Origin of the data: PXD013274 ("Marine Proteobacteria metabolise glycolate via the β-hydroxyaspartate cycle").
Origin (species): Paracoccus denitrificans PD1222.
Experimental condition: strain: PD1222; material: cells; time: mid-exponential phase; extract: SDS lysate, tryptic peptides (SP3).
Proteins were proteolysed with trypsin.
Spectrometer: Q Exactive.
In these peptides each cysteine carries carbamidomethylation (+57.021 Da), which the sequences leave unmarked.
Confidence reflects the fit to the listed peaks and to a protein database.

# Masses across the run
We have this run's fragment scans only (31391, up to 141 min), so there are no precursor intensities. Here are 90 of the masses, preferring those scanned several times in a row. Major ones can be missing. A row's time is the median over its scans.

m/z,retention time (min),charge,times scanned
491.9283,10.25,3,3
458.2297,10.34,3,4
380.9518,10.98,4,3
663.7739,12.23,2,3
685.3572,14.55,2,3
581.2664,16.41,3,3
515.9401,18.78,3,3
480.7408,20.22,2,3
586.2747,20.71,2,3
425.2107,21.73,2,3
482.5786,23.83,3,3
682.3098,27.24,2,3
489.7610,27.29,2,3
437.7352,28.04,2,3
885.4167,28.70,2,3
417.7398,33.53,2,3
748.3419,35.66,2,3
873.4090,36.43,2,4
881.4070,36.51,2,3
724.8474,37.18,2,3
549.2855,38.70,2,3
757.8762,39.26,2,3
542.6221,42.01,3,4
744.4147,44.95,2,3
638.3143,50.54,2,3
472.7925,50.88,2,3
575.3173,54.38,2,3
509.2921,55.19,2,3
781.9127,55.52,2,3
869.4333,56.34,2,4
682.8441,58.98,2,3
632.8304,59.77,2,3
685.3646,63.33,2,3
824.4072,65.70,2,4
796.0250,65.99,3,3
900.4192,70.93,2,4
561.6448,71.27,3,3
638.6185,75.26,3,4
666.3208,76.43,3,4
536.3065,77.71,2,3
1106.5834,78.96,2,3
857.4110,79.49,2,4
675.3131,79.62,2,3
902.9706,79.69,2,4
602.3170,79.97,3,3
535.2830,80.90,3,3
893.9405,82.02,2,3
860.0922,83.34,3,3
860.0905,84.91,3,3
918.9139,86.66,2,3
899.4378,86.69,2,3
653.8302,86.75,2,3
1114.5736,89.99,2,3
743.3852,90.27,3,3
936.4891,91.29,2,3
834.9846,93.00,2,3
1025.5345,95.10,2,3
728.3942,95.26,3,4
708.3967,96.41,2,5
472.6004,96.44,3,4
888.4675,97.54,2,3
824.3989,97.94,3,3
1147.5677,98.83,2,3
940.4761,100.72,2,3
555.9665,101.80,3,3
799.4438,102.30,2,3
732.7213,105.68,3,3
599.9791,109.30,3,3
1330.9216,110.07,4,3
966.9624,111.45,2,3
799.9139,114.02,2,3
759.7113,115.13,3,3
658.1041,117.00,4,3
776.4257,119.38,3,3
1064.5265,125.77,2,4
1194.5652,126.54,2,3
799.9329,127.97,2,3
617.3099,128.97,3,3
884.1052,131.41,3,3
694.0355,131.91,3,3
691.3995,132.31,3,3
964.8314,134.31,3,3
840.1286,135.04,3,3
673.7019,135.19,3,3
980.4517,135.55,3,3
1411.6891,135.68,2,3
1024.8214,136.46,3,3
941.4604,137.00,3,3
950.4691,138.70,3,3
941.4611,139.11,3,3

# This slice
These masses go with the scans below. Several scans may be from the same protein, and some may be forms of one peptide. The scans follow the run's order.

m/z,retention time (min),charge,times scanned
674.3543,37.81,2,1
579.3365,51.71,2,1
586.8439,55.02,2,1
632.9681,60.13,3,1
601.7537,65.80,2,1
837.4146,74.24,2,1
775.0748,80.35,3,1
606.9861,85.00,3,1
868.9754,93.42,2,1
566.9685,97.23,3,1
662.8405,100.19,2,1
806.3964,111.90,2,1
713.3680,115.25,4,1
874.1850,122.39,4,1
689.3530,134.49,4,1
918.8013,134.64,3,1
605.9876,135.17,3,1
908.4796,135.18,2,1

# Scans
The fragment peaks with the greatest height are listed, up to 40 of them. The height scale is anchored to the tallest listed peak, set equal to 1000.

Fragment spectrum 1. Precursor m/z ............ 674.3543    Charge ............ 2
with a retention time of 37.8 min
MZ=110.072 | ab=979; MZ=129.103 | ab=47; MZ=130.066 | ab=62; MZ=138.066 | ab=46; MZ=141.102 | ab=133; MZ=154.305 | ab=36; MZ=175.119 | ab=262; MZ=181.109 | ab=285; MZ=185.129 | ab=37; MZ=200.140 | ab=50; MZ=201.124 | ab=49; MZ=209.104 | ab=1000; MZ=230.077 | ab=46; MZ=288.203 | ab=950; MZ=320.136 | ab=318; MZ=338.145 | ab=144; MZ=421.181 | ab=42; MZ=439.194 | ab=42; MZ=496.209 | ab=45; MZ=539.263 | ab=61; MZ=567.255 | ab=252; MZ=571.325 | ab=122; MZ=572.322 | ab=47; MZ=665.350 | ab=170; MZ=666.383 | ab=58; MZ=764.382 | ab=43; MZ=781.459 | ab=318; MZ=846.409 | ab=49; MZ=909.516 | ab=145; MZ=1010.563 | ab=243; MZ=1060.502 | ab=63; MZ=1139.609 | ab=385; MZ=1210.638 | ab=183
Annotated peaks: 175.119 y1 | 288.203 y2 | 571.325 y5 | 781.459 y7 | 909.516 y9 | 1010.563 y10 | 1139.609 y11 | 1210.638 y12 | 209.104 b2 | 338.145 b3 | 439.194 b4 | 567.255 b6 | 1060.502 b11 | 320.136 b3-H2O | 421.181 b4-H2O | 181.109 a2 | 665.350 prec-H2O++ | 110.072 immonium H
Suggested sequence: HAETGAPLPADLR (99%)

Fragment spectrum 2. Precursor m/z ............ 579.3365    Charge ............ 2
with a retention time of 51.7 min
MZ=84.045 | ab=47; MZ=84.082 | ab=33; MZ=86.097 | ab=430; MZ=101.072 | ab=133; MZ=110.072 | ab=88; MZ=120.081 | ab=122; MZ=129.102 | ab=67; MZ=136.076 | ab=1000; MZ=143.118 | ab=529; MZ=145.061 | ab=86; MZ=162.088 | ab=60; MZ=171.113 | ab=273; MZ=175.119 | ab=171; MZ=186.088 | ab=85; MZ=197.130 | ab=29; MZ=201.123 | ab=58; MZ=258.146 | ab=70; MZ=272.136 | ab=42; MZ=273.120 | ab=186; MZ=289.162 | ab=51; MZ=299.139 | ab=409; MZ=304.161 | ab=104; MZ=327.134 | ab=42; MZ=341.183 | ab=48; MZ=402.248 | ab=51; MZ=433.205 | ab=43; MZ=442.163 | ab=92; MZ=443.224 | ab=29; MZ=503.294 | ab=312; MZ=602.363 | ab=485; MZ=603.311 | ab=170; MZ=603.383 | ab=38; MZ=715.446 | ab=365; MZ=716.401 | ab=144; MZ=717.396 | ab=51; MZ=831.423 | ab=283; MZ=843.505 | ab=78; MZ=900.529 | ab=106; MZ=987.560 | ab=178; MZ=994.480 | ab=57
Annotated peaks: 175.119 y1 | 289.162 y2 | 402.248 y3 | 503.294 y4 | 602.363 y5 | 715.446 y6 | 843.505 y7 | 900.529 y8 | 987.560 y9 | 171.113 b2 | 258.146 b3 | 443.224 b5 | 272.136 y2-NH3 | 143.118 a2 | 145.061 int SG | 186.088 int GQ | 201.123 int LS | 273.120 int SGQ | 84.045 immonium Q-NH3 | 86.097 immonium L/I | 101.072 immonium Q
Suggested sequence: GLSGQIVTLNR (99%)
Apparently also in the isolation window: YYDLGIEER (2+, m/z 579.28): 304.161 y2 | 327.134 b2 | 433.205 y3 | 442.163 b3 | 603.311 y5 | 831.423 y7 | 994.480 y8

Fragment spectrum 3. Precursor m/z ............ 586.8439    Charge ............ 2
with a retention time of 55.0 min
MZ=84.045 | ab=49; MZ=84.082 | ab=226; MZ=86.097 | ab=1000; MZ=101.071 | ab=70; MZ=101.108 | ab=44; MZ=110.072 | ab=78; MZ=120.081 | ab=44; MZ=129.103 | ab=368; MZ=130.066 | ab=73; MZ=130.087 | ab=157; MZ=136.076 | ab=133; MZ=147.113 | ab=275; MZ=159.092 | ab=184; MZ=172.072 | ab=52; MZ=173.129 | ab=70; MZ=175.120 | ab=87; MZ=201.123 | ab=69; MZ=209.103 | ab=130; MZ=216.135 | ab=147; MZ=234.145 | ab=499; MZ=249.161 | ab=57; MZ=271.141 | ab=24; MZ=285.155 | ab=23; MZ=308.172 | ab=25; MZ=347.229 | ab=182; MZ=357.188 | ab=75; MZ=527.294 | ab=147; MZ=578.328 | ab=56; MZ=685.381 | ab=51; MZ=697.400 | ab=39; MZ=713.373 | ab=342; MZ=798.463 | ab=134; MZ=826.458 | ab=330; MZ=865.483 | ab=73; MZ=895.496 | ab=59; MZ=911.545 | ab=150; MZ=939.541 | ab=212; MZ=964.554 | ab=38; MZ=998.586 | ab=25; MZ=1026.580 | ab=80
Annotated peaks: 147.113 y1 | 234.145 y2 | 347.229 y3 | 527.294 b4 | 713.373 b5 | 357.188 b5++ | 826.458 b6 | 939.541 b7 | 1026.580 b8 | 129.103 y1-H2O | 130.087 y1-NH3 | 216.135 y2-H2O | 685.381 a5 | 798.463 a6 | 911.545 a7 | 578.328 prec-NH3++ | 173.129 int LS-CO | 201.123 int LS | 84.045 immonium E-H2O | 84.082 immonium K-NH3 | 86.097 immonium L/I | 101.071 immonium Q | 101.108 immonium K | 159.092 immonium W
Suggested sequence: RLEQWILSK (99%)

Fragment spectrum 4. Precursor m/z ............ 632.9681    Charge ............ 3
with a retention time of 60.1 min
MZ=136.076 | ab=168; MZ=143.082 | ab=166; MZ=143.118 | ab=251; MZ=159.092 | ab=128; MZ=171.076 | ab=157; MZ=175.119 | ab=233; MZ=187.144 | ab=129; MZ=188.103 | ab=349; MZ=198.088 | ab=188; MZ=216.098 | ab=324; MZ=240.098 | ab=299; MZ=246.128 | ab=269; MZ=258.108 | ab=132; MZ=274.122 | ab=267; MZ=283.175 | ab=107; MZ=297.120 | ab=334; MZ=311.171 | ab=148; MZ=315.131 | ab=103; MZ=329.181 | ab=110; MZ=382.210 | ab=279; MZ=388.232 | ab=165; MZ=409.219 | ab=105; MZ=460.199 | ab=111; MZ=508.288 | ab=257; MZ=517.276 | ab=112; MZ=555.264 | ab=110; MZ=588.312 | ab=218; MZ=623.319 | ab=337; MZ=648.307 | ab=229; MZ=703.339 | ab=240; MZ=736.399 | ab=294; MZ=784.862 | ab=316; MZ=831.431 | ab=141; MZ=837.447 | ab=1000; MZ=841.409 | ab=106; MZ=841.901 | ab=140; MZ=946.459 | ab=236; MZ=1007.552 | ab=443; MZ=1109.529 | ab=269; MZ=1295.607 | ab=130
Annotated peaks: 175.119 y1 | 388.232 y4 | 517.276 y5 | 588.312 y6 | 703.339 y7 | 831.431 y8 | 946.459 y9 | 1109.529 y10 | 555.264 y10++ | 1295.607 y11 | 648.307 y11++ | 784.862 y13++ | 841.409 y14++ | 216.098 b2 | 329.181 b3 | 198.088 b2-H2O | 311.171 b3-H2O | 188.103 a2 | 143.082 int AA | 246.128 int IC-CO | 274.122 int IC | 136.076 immonium Y | 159.092 immonium W
Suggested sequence: NTICLWYDKDAEAAAR (99%)
Apparently also in the isolation window: EQGITIDVAYR (2+, m/z 632.83): 258.108 b2 | 315.131 b3 | 409.219 y3 | 508.288 y4 | 623.319 y5 | 736.399 y6 | 837.447 y7 | 1007.552 y9

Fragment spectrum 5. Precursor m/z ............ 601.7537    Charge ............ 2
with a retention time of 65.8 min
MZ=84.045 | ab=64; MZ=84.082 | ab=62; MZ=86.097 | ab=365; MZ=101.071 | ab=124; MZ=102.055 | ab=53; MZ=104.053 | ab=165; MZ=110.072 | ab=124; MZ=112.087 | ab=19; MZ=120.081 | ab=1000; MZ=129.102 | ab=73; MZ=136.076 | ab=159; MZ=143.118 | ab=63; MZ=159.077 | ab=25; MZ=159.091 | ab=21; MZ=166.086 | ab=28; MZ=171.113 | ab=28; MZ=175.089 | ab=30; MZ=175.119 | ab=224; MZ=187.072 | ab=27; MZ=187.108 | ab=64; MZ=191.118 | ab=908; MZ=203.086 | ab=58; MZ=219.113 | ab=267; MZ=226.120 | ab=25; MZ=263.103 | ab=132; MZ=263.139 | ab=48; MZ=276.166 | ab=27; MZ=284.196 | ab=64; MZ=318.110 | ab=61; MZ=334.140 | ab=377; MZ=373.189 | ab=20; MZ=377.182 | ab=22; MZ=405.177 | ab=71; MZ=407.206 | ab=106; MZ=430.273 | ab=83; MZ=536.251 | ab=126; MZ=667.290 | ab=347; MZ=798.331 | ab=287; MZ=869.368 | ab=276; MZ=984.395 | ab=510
Annotated peaks: 175.119 y1 | 276.166 y2 | 407.206 y3 | 536.251 y4 | 667.290 y5 | 798.331 y6 | 869.368 y7 | 984.395 y8 | 219.113 b2 | 334.140 b3 | 405.177 b4 | 191.118 a2 | 377.182 a4 | 159.077 int DA-CO | 175.089 int AM-CO | 187.072 int DA | 203.086 int AM | 263.103 int FD | 318.110 int DAM | 84.045 immonium E-H2O | 102.055 immonium E | 104.053 immonium M | 112.087 immonium R-NH3 | 120.081 immonium F
Suggested sequence: AFDAMMEMTR (99%)

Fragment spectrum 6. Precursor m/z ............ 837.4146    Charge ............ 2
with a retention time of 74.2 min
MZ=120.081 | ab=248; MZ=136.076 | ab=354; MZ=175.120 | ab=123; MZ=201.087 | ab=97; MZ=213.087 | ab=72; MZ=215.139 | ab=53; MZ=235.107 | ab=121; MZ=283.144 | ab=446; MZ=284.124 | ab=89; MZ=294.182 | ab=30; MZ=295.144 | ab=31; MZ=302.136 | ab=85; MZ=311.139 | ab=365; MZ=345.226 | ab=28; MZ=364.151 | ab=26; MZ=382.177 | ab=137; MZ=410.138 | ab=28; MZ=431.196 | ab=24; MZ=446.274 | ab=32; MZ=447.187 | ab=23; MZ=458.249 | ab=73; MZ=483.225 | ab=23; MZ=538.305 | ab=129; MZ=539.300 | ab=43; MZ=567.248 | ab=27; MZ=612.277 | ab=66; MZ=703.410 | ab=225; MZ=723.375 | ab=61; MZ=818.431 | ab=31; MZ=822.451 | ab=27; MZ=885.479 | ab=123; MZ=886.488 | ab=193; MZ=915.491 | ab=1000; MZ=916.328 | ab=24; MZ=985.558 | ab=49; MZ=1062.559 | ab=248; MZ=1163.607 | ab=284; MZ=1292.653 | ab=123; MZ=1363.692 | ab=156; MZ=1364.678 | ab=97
Annotated peaks: 175.120 y1 | 345.226 y3 | 446.274 y4 | 703.410 y7 | 818.431 y8 | 915.491 y9 | 458.249 y9++ | 1062.559 y10 | 1163.607 y11 | 1292.653 y12 | 1363.692 y13 | 311.139 b2 | 382.177 b3 | 283.144 a2 | 201.087 int AE | 213.087 int PD | 235.107 int YA | 284.124 int AET-H2O | 302.136 int AET | 364.151 int YAE | 447.187 int FPDS | 120.081 immonium F | 136.076 immonium Y
Suggested sequence: FYAETFPDSAVTAVR (99%)

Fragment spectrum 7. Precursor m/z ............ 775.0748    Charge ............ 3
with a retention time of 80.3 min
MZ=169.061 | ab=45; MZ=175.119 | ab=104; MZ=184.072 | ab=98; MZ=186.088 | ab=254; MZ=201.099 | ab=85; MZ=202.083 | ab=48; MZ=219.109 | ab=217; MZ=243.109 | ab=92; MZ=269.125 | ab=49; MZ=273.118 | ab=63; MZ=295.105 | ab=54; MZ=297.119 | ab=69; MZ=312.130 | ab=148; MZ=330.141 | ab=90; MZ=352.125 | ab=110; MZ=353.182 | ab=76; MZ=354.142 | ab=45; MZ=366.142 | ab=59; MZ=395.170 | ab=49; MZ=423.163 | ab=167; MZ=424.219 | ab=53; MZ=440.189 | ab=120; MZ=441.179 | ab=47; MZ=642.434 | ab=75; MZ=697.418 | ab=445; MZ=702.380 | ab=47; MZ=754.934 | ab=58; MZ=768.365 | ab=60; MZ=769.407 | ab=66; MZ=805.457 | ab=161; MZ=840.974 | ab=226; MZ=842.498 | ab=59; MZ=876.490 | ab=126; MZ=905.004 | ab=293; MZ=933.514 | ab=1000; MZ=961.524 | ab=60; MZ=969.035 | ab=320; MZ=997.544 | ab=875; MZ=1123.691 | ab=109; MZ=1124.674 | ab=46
Annotated peaks: 175.119 y1 | 642.434 y5 | 1123.691 y10 | 697.418 y12++ | 754.934 y13++ | 805.457 y14++ | 840.974 y15++ | 876.490 y16++ | 905.004 y17++ | 933.514 y18++ | 969.035 y19++ | 997.544 y20++ | 202.083 b3 | 330.141 b4 | 184.072 b3-H2O | 312.130 b4-H2O | 440.189 b6-H2O | 441.179 b6-NH3 | 768.365 b18-NH3++ | 769.407 prec-NH3+++ | 186.088 int GQ | 243.109 int GQG | 273.118 int SGQ
Suggested sequence: GSGQGAGGAATDNRPIAAEILQLR (99%)

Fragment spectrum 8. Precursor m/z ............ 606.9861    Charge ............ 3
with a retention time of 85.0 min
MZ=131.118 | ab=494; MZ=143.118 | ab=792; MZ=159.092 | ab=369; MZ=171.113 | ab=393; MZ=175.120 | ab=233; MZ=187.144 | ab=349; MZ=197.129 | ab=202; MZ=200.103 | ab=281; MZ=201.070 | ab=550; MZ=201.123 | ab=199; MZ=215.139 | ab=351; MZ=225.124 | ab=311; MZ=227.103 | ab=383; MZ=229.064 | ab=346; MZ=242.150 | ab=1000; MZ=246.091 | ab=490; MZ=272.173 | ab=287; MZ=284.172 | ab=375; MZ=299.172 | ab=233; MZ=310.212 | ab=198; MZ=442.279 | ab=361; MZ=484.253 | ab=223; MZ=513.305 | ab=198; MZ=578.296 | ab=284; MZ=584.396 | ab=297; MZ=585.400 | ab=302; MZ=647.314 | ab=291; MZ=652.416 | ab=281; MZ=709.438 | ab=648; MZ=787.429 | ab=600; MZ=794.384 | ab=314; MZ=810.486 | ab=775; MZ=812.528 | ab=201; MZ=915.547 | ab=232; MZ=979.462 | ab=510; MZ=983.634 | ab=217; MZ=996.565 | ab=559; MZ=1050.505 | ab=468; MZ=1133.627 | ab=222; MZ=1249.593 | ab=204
Annotated peaks: 175.120 y1 | 272.173 y2 | 442.279 y4 | 652.416 y6 | 709.438 y7 | 810.486 y8 | 996.565 y9 | 1133.627 y10 | 787.429 y14++ | 246.091 b2 | 229.064 b2-NH3 | 578.296 int PELTH | 159.092 immonium W
Suggested sequence: MNPELTHWTGPLGLPR (90%)
Apparently also in the isolation window: IQLTLAQAGQFYAEHK (3+, m/z 606.66): 242.150 b2 | 284.172 y2 | 484.253 y4 | 647.314 y5 | 794.384 y6 | 979.462 y8 | 1050.505 y9 | 1249.593 y11

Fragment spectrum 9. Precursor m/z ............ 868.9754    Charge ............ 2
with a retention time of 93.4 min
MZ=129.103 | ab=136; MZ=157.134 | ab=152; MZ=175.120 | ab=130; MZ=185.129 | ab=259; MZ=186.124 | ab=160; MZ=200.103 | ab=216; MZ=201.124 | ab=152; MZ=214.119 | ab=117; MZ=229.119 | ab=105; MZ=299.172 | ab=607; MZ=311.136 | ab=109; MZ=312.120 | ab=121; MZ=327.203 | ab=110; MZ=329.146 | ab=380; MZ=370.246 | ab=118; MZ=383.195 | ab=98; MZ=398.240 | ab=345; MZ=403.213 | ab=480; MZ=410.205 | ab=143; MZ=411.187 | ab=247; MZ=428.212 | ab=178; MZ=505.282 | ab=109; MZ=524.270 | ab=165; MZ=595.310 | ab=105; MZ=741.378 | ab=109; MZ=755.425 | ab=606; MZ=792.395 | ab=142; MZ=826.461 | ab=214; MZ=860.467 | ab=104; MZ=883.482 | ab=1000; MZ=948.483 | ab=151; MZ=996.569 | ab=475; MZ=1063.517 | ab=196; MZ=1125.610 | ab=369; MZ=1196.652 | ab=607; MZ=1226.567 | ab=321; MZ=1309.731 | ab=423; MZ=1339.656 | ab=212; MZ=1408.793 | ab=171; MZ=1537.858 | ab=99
Annotated peaks: 175.120 y1 | 403.213 y3 | 755.425 y7 | 826.461 y8 | 883.482 y9 | 996.569 y10 | 1125.610 y11 | 1196.652 y12 | 1309.731 y13 | 1408.793 y14 | 200.103 b2 | 329.146 b3 | 428.212 b4 | 741.378 b7 | 311.136 b3-H2O | 312.120 b3-NH3 | 410.205 b4-H2O | 411.187 b4-NH3 | 524.270 b5-NH3 | 595.310 b6-NH3 | 860.467 prec-NH3++ | 201.124 int EV-CO | 229.119 int EV
Suggested sequence: QAEVLAELGAPAAIPMR (99%)
Apparently also in the isolation window: AINVLYDGVASEMNLK (2+, m/z 868.95): 185.129 b2 | 299.172 b3 | 398.240 b4 | 505.282 y4 | 792.395 y7 | 948.483 y9 | 1063.517 y10 | 1226.567 y11 | 1339.656 y12

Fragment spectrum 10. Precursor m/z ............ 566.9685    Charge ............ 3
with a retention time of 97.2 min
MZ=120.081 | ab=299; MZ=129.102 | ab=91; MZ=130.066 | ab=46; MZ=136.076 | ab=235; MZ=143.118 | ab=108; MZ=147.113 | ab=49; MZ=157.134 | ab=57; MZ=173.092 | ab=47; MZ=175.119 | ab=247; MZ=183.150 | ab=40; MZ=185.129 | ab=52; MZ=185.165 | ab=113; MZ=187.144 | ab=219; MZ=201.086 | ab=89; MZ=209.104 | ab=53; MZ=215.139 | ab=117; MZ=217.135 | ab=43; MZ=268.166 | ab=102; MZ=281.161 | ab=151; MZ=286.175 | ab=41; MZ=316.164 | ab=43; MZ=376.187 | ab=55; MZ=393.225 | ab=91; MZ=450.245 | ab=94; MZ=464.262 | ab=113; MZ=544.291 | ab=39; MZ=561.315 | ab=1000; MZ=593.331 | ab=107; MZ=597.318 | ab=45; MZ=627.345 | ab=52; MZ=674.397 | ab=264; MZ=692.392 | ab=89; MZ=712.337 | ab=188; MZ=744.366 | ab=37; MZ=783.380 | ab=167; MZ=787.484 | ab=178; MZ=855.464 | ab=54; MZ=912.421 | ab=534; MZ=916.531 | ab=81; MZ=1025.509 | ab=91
Annotated peaks: 175.119 y1 | 464.262 y4 | 561.315 y5 | 281.161 y5++ | 674.397 y6 | 787.484 y7 | 916.531 y8 | 209.104 b2 | 393.225 b4 | 450.245 b5 | 597.318 b6 | 712.337 b7 | 783.380 b8 | 912.421 b9 | 1025.509 b10 | 544.291 y5-NH3 | 157.134 int AL-CO | 173.092 int AE-CO | 185.129 int AL | 201.086 int AE | 316.164 int PFA | 120.081 immonium F
Suggested sequence: HALAGFDAEILPFAAR (99%)

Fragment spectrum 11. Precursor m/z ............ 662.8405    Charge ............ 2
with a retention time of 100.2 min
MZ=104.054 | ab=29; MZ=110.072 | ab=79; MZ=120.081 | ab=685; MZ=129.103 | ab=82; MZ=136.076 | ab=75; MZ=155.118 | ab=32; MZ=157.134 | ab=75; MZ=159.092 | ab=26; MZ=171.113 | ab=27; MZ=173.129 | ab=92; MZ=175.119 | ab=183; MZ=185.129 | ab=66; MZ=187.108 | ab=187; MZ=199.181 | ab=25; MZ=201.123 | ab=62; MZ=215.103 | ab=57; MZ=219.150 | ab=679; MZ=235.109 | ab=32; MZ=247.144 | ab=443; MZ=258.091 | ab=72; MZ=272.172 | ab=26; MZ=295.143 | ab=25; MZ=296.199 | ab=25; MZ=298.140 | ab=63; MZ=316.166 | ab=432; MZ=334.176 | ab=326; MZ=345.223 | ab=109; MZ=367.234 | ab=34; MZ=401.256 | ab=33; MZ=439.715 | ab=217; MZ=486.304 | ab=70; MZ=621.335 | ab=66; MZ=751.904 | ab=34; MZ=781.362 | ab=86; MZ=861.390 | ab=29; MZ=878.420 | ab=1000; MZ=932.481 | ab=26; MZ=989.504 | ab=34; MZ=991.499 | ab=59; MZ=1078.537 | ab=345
Annotated peaks: 175.119 y1 | 345.223 y3 | 621.335 y5 | 781.362 y6 | 878.420 y7 | 439.715 y7++ | 991.499 y8 | 1078.537 y9 | 247.144 b2 | 334.176 b3 | 861.390 y7-NH3 | 316.166 b3-H2O | 219.150 a2 | 171.113 int GL | 173.129 int SL-CO | 201.123 int SL | 235.109 int FS | 258.091 int PC | 120.081 immonium F
Suggested sequence: VFSLPCFEGLR (99%)

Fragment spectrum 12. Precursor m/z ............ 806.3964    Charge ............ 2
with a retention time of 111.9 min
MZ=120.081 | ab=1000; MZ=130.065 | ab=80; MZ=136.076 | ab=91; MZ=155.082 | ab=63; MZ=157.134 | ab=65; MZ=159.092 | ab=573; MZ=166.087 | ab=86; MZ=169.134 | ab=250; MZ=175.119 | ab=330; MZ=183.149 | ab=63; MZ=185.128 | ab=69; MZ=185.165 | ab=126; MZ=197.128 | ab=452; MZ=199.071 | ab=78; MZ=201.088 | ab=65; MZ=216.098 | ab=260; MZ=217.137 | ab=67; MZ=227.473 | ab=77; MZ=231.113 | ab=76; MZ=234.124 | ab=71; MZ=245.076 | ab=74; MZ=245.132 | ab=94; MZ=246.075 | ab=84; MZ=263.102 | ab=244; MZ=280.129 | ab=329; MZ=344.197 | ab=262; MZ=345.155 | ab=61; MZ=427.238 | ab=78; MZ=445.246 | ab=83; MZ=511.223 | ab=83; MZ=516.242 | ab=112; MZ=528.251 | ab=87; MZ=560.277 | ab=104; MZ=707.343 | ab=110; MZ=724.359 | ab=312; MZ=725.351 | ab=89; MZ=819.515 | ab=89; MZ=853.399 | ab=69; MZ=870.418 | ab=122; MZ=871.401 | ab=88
Annotated peaks: 166.087 y1 | 280.129 y2 | 528.251 y4 | 724.359 y6 | 345.155 b3 | 263.102 y2-NH3 | 511.223 y4-NH3 | 707.343 y6-NH3 | 870.418 b8-H2O | 871.401 b8-NH3 | 169.134 int VP-CO | 197.128 int VP | 216.098 int TN | 344.197 int PVF | 445.246 int PVFT | 120.081 immonium F | 159.092 immonium W
Suggested sequence: GTWTNTQVPVFTNF (80%)

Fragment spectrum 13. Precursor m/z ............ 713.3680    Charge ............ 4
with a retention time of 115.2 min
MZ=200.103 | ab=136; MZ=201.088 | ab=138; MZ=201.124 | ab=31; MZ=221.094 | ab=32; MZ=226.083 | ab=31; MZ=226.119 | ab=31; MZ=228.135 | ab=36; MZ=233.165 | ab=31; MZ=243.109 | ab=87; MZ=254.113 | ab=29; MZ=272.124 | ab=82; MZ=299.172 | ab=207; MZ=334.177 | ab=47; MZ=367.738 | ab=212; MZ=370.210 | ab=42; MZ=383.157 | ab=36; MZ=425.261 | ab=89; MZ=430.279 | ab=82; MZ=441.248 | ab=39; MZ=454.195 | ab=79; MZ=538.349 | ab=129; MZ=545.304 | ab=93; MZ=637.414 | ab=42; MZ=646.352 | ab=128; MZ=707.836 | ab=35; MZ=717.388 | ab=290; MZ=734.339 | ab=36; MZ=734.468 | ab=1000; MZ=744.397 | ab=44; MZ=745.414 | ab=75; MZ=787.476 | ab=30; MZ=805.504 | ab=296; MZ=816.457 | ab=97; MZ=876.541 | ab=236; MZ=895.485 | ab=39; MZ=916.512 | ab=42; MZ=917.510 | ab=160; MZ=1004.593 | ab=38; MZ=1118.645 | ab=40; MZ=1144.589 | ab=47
Annotated peaks: 425.261 y3 | 538.349 y4 | 637.414 y5 | 734.468 y6 | 367.738 y6++ | 805.504 y7 | 876.541 y8 | 1004.593 y9 | 1118.645 y10 | 299.172 b3 | 370.210 b4 | 441.248 b5 | 200.103 int QA | 201.088 int AE | 228.135 int VQ | 243.109 int NQ | 254.113 int AAE-H2O | 272.124 int AAE | 334.177 int AYV
Suggested sequence: AVQAAEAYVFHIWDMNQAAPVLHIR (90%)

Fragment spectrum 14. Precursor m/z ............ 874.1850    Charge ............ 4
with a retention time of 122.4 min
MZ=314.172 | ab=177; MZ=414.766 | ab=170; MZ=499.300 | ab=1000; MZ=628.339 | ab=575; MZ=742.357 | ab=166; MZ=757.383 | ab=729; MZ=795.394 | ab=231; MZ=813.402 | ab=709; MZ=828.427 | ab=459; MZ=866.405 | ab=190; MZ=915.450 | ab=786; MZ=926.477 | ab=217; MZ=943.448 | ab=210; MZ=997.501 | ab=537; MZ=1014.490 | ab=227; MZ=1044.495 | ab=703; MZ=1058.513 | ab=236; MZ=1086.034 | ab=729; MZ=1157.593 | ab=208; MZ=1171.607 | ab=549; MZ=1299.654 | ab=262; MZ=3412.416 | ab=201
Annotated peaks: 499.300 y4 | 628.339 y5 | 757.383 y6 | 828.427 y7 | 915.450 y8 | 1044.495 y9 | 1157.593 y10 | 1299.654 y12 | 1086.034 y20++ | 314.172 b3 | 742.357 b7 | 813.402 b8 | 926.477 b9 | 997.501 b10 | 795.394 b8-H2O
Suggested sequence: LAEEAVEAIAASPAPPTFDNTVAALESAEEPLNR (90%)

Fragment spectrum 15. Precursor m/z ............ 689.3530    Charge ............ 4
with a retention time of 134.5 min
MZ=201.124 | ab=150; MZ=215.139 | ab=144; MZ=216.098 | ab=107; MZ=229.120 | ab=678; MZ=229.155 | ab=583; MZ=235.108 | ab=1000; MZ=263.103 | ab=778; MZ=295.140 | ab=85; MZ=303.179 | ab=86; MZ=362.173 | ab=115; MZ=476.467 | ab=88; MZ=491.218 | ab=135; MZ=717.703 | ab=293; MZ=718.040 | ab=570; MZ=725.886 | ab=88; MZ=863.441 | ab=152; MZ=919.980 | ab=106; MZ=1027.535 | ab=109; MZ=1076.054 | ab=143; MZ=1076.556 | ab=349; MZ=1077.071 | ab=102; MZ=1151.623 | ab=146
Annotated peaks: 863.441 y13++ | 919.980 y14++ | 1027.535 y16++ | 1076.054 y17++ | 717.703 y17+++ | 263.103 b2 | 362.173 b3 | 491.218 b4 | 235.108 a2 | 201.124 int VE-CO | 216.098 int SQ | 229.120 int VE | 718.040 y17+++ isotope | 1076.556 y17++ isotope
Suggested sequence: DFVELPSQLFEHWLERPEVLDR (90%)

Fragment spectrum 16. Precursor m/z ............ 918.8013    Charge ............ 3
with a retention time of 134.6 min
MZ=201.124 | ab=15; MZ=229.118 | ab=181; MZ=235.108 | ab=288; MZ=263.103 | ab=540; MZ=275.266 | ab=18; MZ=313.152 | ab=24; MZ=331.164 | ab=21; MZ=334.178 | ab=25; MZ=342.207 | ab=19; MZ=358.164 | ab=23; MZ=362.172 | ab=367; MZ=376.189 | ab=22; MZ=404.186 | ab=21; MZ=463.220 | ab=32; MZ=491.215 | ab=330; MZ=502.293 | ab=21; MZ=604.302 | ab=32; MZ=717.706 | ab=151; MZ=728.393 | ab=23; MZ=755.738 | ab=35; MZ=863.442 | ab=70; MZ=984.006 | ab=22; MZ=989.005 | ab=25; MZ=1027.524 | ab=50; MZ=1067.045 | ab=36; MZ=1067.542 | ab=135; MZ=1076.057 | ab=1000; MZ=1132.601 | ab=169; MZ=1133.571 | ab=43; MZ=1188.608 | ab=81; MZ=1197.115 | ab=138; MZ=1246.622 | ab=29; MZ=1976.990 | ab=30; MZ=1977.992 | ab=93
Same neutral mass as scan 15, in a different charge state and at about the same time. Recurring here: scan 15's b2, b3, b4, y13++, y16++ and y17++.
Annotated peaks: 502.293 y4 | 728.393 y6 | 863.442 y13++ | 984.006 y15++ | 1027.524 y16++ | 1076.057 y17++ | 1132.601 y18++ | 1197.115 y19++ | 263.103 b2 | 362.172 b3 | 491.215 b4 | 604.302 b5 | 1067.045 y17-H2O++ | 1067.542 y17-NH3++ | 1188.608 y19-NH3++ | 235.108 a2 | 334.178 a3 | 463.220 a4 | 201.124 int VE-CO | 229.118 int VE | 313.152 int PSQ | 376.189 int FVE
Suggested sequence: DFVELPSQLFEHWLERPEVLDR (90%)

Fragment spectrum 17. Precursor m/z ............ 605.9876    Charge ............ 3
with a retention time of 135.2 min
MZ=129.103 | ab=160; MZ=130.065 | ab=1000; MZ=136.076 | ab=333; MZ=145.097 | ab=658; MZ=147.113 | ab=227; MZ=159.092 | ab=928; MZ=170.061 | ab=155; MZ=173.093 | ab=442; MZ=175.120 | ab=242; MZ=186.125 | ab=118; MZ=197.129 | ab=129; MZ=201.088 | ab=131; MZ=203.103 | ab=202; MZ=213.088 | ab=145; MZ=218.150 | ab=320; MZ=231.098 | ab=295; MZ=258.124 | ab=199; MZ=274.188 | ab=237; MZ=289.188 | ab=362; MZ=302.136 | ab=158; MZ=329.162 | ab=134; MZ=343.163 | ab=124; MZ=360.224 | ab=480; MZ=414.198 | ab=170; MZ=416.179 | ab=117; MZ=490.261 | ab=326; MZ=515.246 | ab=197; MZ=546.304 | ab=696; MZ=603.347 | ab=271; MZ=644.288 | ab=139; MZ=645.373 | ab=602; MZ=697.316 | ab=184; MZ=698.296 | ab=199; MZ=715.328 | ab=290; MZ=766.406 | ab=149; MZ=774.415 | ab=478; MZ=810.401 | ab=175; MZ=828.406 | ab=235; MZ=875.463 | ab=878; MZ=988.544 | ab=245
Annotated peaks: 147.113 y1 | 218.150 y2 | 289.188 y3 | 145.097 y3++ | 360.224 y4 | 546.304 y5 | 645.373 y6 | 774.415 y7 | 875.463 y8 | 988.544 y9 | 173.093 b2 | 302.136 b3 | 416.179 b4 | 515.246 b5 | 644.288 b6 | 715.328 b7 | 828.406 b8 | 129.103 y1-H2O | 697.316 b7-H2O | 698.296 b7-NH3 | 810.401 b8-H2O | 201.088 int AE | 203.103 int TE-CO | 213.088 int TE-H2O | 231.098 int TE | 258.124 int WA | 329.162 int WAA | 343.163 int ENV | 414.198 int AENV | 159.092 immonium W
Suggested sequence: TAENVEALLTEVWAAAK (99%)

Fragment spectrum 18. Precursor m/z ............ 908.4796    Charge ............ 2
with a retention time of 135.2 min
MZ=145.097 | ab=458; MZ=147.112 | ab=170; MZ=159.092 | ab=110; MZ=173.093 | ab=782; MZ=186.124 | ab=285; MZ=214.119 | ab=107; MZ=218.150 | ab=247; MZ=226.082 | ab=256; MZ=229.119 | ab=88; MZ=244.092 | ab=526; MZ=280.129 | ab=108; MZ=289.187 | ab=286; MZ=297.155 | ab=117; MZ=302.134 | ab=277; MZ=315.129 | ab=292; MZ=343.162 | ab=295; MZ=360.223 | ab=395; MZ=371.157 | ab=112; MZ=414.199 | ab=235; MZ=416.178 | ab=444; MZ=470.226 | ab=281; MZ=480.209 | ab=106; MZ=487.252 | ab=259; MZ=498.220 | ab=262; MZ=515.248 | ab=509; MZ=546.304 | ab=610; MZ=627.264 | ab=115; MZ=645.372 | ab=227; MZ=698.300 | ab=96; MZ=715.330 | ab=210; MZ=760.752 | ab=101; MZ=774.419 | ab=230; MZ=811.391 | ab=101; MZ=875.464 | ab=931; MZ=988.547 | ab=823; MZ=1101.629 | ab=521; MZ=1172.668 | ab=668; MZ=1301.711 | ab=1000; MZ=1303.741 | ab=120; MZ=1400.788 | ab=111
Same neutral mass as scan 17, at another charge and at about the same time. Recurring here: scan 17's y2, y3, y4, y5, y6, y7, y8 and y9.
Annotated peaks: 147.112 y1 | 218.150 y2 | 289.187 y3 | 360.223 y4 | 546.304 y5 | 645.372 y6 | 774.419 y7 | 875.464 y8 | 988.547 y9 | 1101.629 y10 | 1172.668 y11 | 1301.711 y12 | 1400.788 y13 | 173.093 b2 | 302.134 b3 | 416.178 b4 | 515.248 b5 | 715.330 b7 | 498.220 b5-NH3 | 627.264 b6-NH3 | 698.300 b7-NH3 | 811.391 b8-NH3 | 145.097 a2 | 487.252 a5 | 186.124 int NV-CO | 214.119 int NV | 226.082 int EN-H2O | 229.119 int VE | 244.092 int EN | 315.129 int AEN | 343.162 int ENV | 414.199 int AENV | 159.092 immonium W
Suggested sequence: TAENVEALLTEVWAAAK (99%)

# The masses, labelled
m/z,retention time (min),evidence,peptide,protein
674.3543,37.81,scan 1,HAETGAPLPADLR,"Peptidyl-dipeptidase Dcp, Metallo peptidase, MEROPS family M03A (A1B3E3)"
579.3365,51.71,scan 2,GLSGQIVTLNR,"Peptidyl-dipeptidase Dcp, Metallo peptidase, MEROPS family M03A (A1B3E3)"
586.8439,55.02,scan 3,RLEQWILSK,"Peptidyl-dipeptidase Dcp, Metallo peptidase, MEROPS family M03A (A1B3E3)"
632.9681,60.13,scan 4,NTICLWYDKDAEAAAR,3-demethylubiquinone-9 3-methyltransferase (A1AZB8)
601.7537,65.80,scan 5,AFDAMMEMTR,3-demethylubiquinone-9 3-methyltransferase (A1AZB8)
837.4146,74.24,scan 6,FYAETFPDSAVTAVR,3-demethylubiquinone-9 3-methyltransferase (A1AZB8)
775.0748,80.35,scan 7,GSGQGAGGAATDNRPIAAEILQLR,"Peptidyl-dipeptidase Dcp, Metallo peptidase, MEROPS family M03A (A1B3E3)"
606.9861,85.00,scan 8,MNPELTHWTGPLGLPR,"Peptidyl-dipeptidase Dcp, Metallo peptidase, MEROPS family M03A (A1B3E3)"
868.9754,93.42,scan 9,QAEVLAELGAPAAIPMR,"Peptidyl-dipeptidase Dcp, Metallo peptidase, MEROPS family M03A (A1B3E3)"
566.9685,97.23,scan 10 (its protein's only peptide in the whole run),HALAGFDAEILPFAAR,Uncharacterized protein (A1B834) (rests on one peptide)
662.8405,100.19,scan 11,VFSLPCFEGLR,Protein NO VEIN C-terminal domain-containing protein (A1B8R4)
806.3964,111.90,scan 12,GTWTNTQVPVFTNF (uncertain),"Protein NO VEIN C-terminal domain-containing protein (A1B8R4), if the peptide is right"
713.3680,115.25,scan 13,AVQAAEAYVFHIWDMNQAAPVLHIR,Protein NO VEIN C-terminal domain-containing protein (A1B8R4)
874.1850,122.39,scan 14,LAEEAVEAIAASPAPPTFDNTVAALESAEEPLNR,"Peptidyl-dipeptidase Dcp, Metallo peptidase, MEROPS family M03A (A1B3E3)"
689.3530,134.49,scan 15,DFVELPSQLFEHWLERPEVLDR,"Peptidyl-dipeptidase Dcp, Metallo peptidase, MEROPS family M03A (A1B3E3)"
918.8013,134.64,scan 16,DFVELPSQLFEHWLERPEVLDR,"Peptidyl-dipeptidase Dcp, Metallo peptidase, MEROPS family M03A (A1B3E3)"
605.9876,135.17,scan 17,TAENVEALLTEVWAAAK,"Peptidyl-dipeptidase Dcp, Metallo peptidase, MEROPS family M03A (A1B3E3)"
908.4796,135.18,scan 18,TAENVEALLTEVWAAAK,"Peptidyl-dipeptidase Dcp, Metallo peptidase, MEROPS family M03A (A1B3E3)"

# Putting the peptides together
- Scans 1, 2, 3, 7, 8, 9, 14, 15, 16, 17 and 18: 9 peptides of Peptidyl-dipeptidase Dcp, Metallo peptidase, MEROPS family M03A (Pden_1944, A1B3E3). These scans cover residues 1-16, 35-68, 206-216, 243-266, 290-306, 492-513, 517-529, 570-586 and 636-644 of its 678 residues.
- Scans 4, 5 and 6: 3 peptides of 3-demethylubiquinone-9 3-methyltransferase (Pden_0500, A1AZB8). These scans cover residues 6-36 and 138-147 of its 159 residues.
- Scans 11 and 13: 2 peptides of Protein NO VEIN C-terminal domain-containing protein (Pden_3842, A1B8R4). These scans cover residues 10-20 and 225-249 of its 278 residues. Scan 12 may belong here too.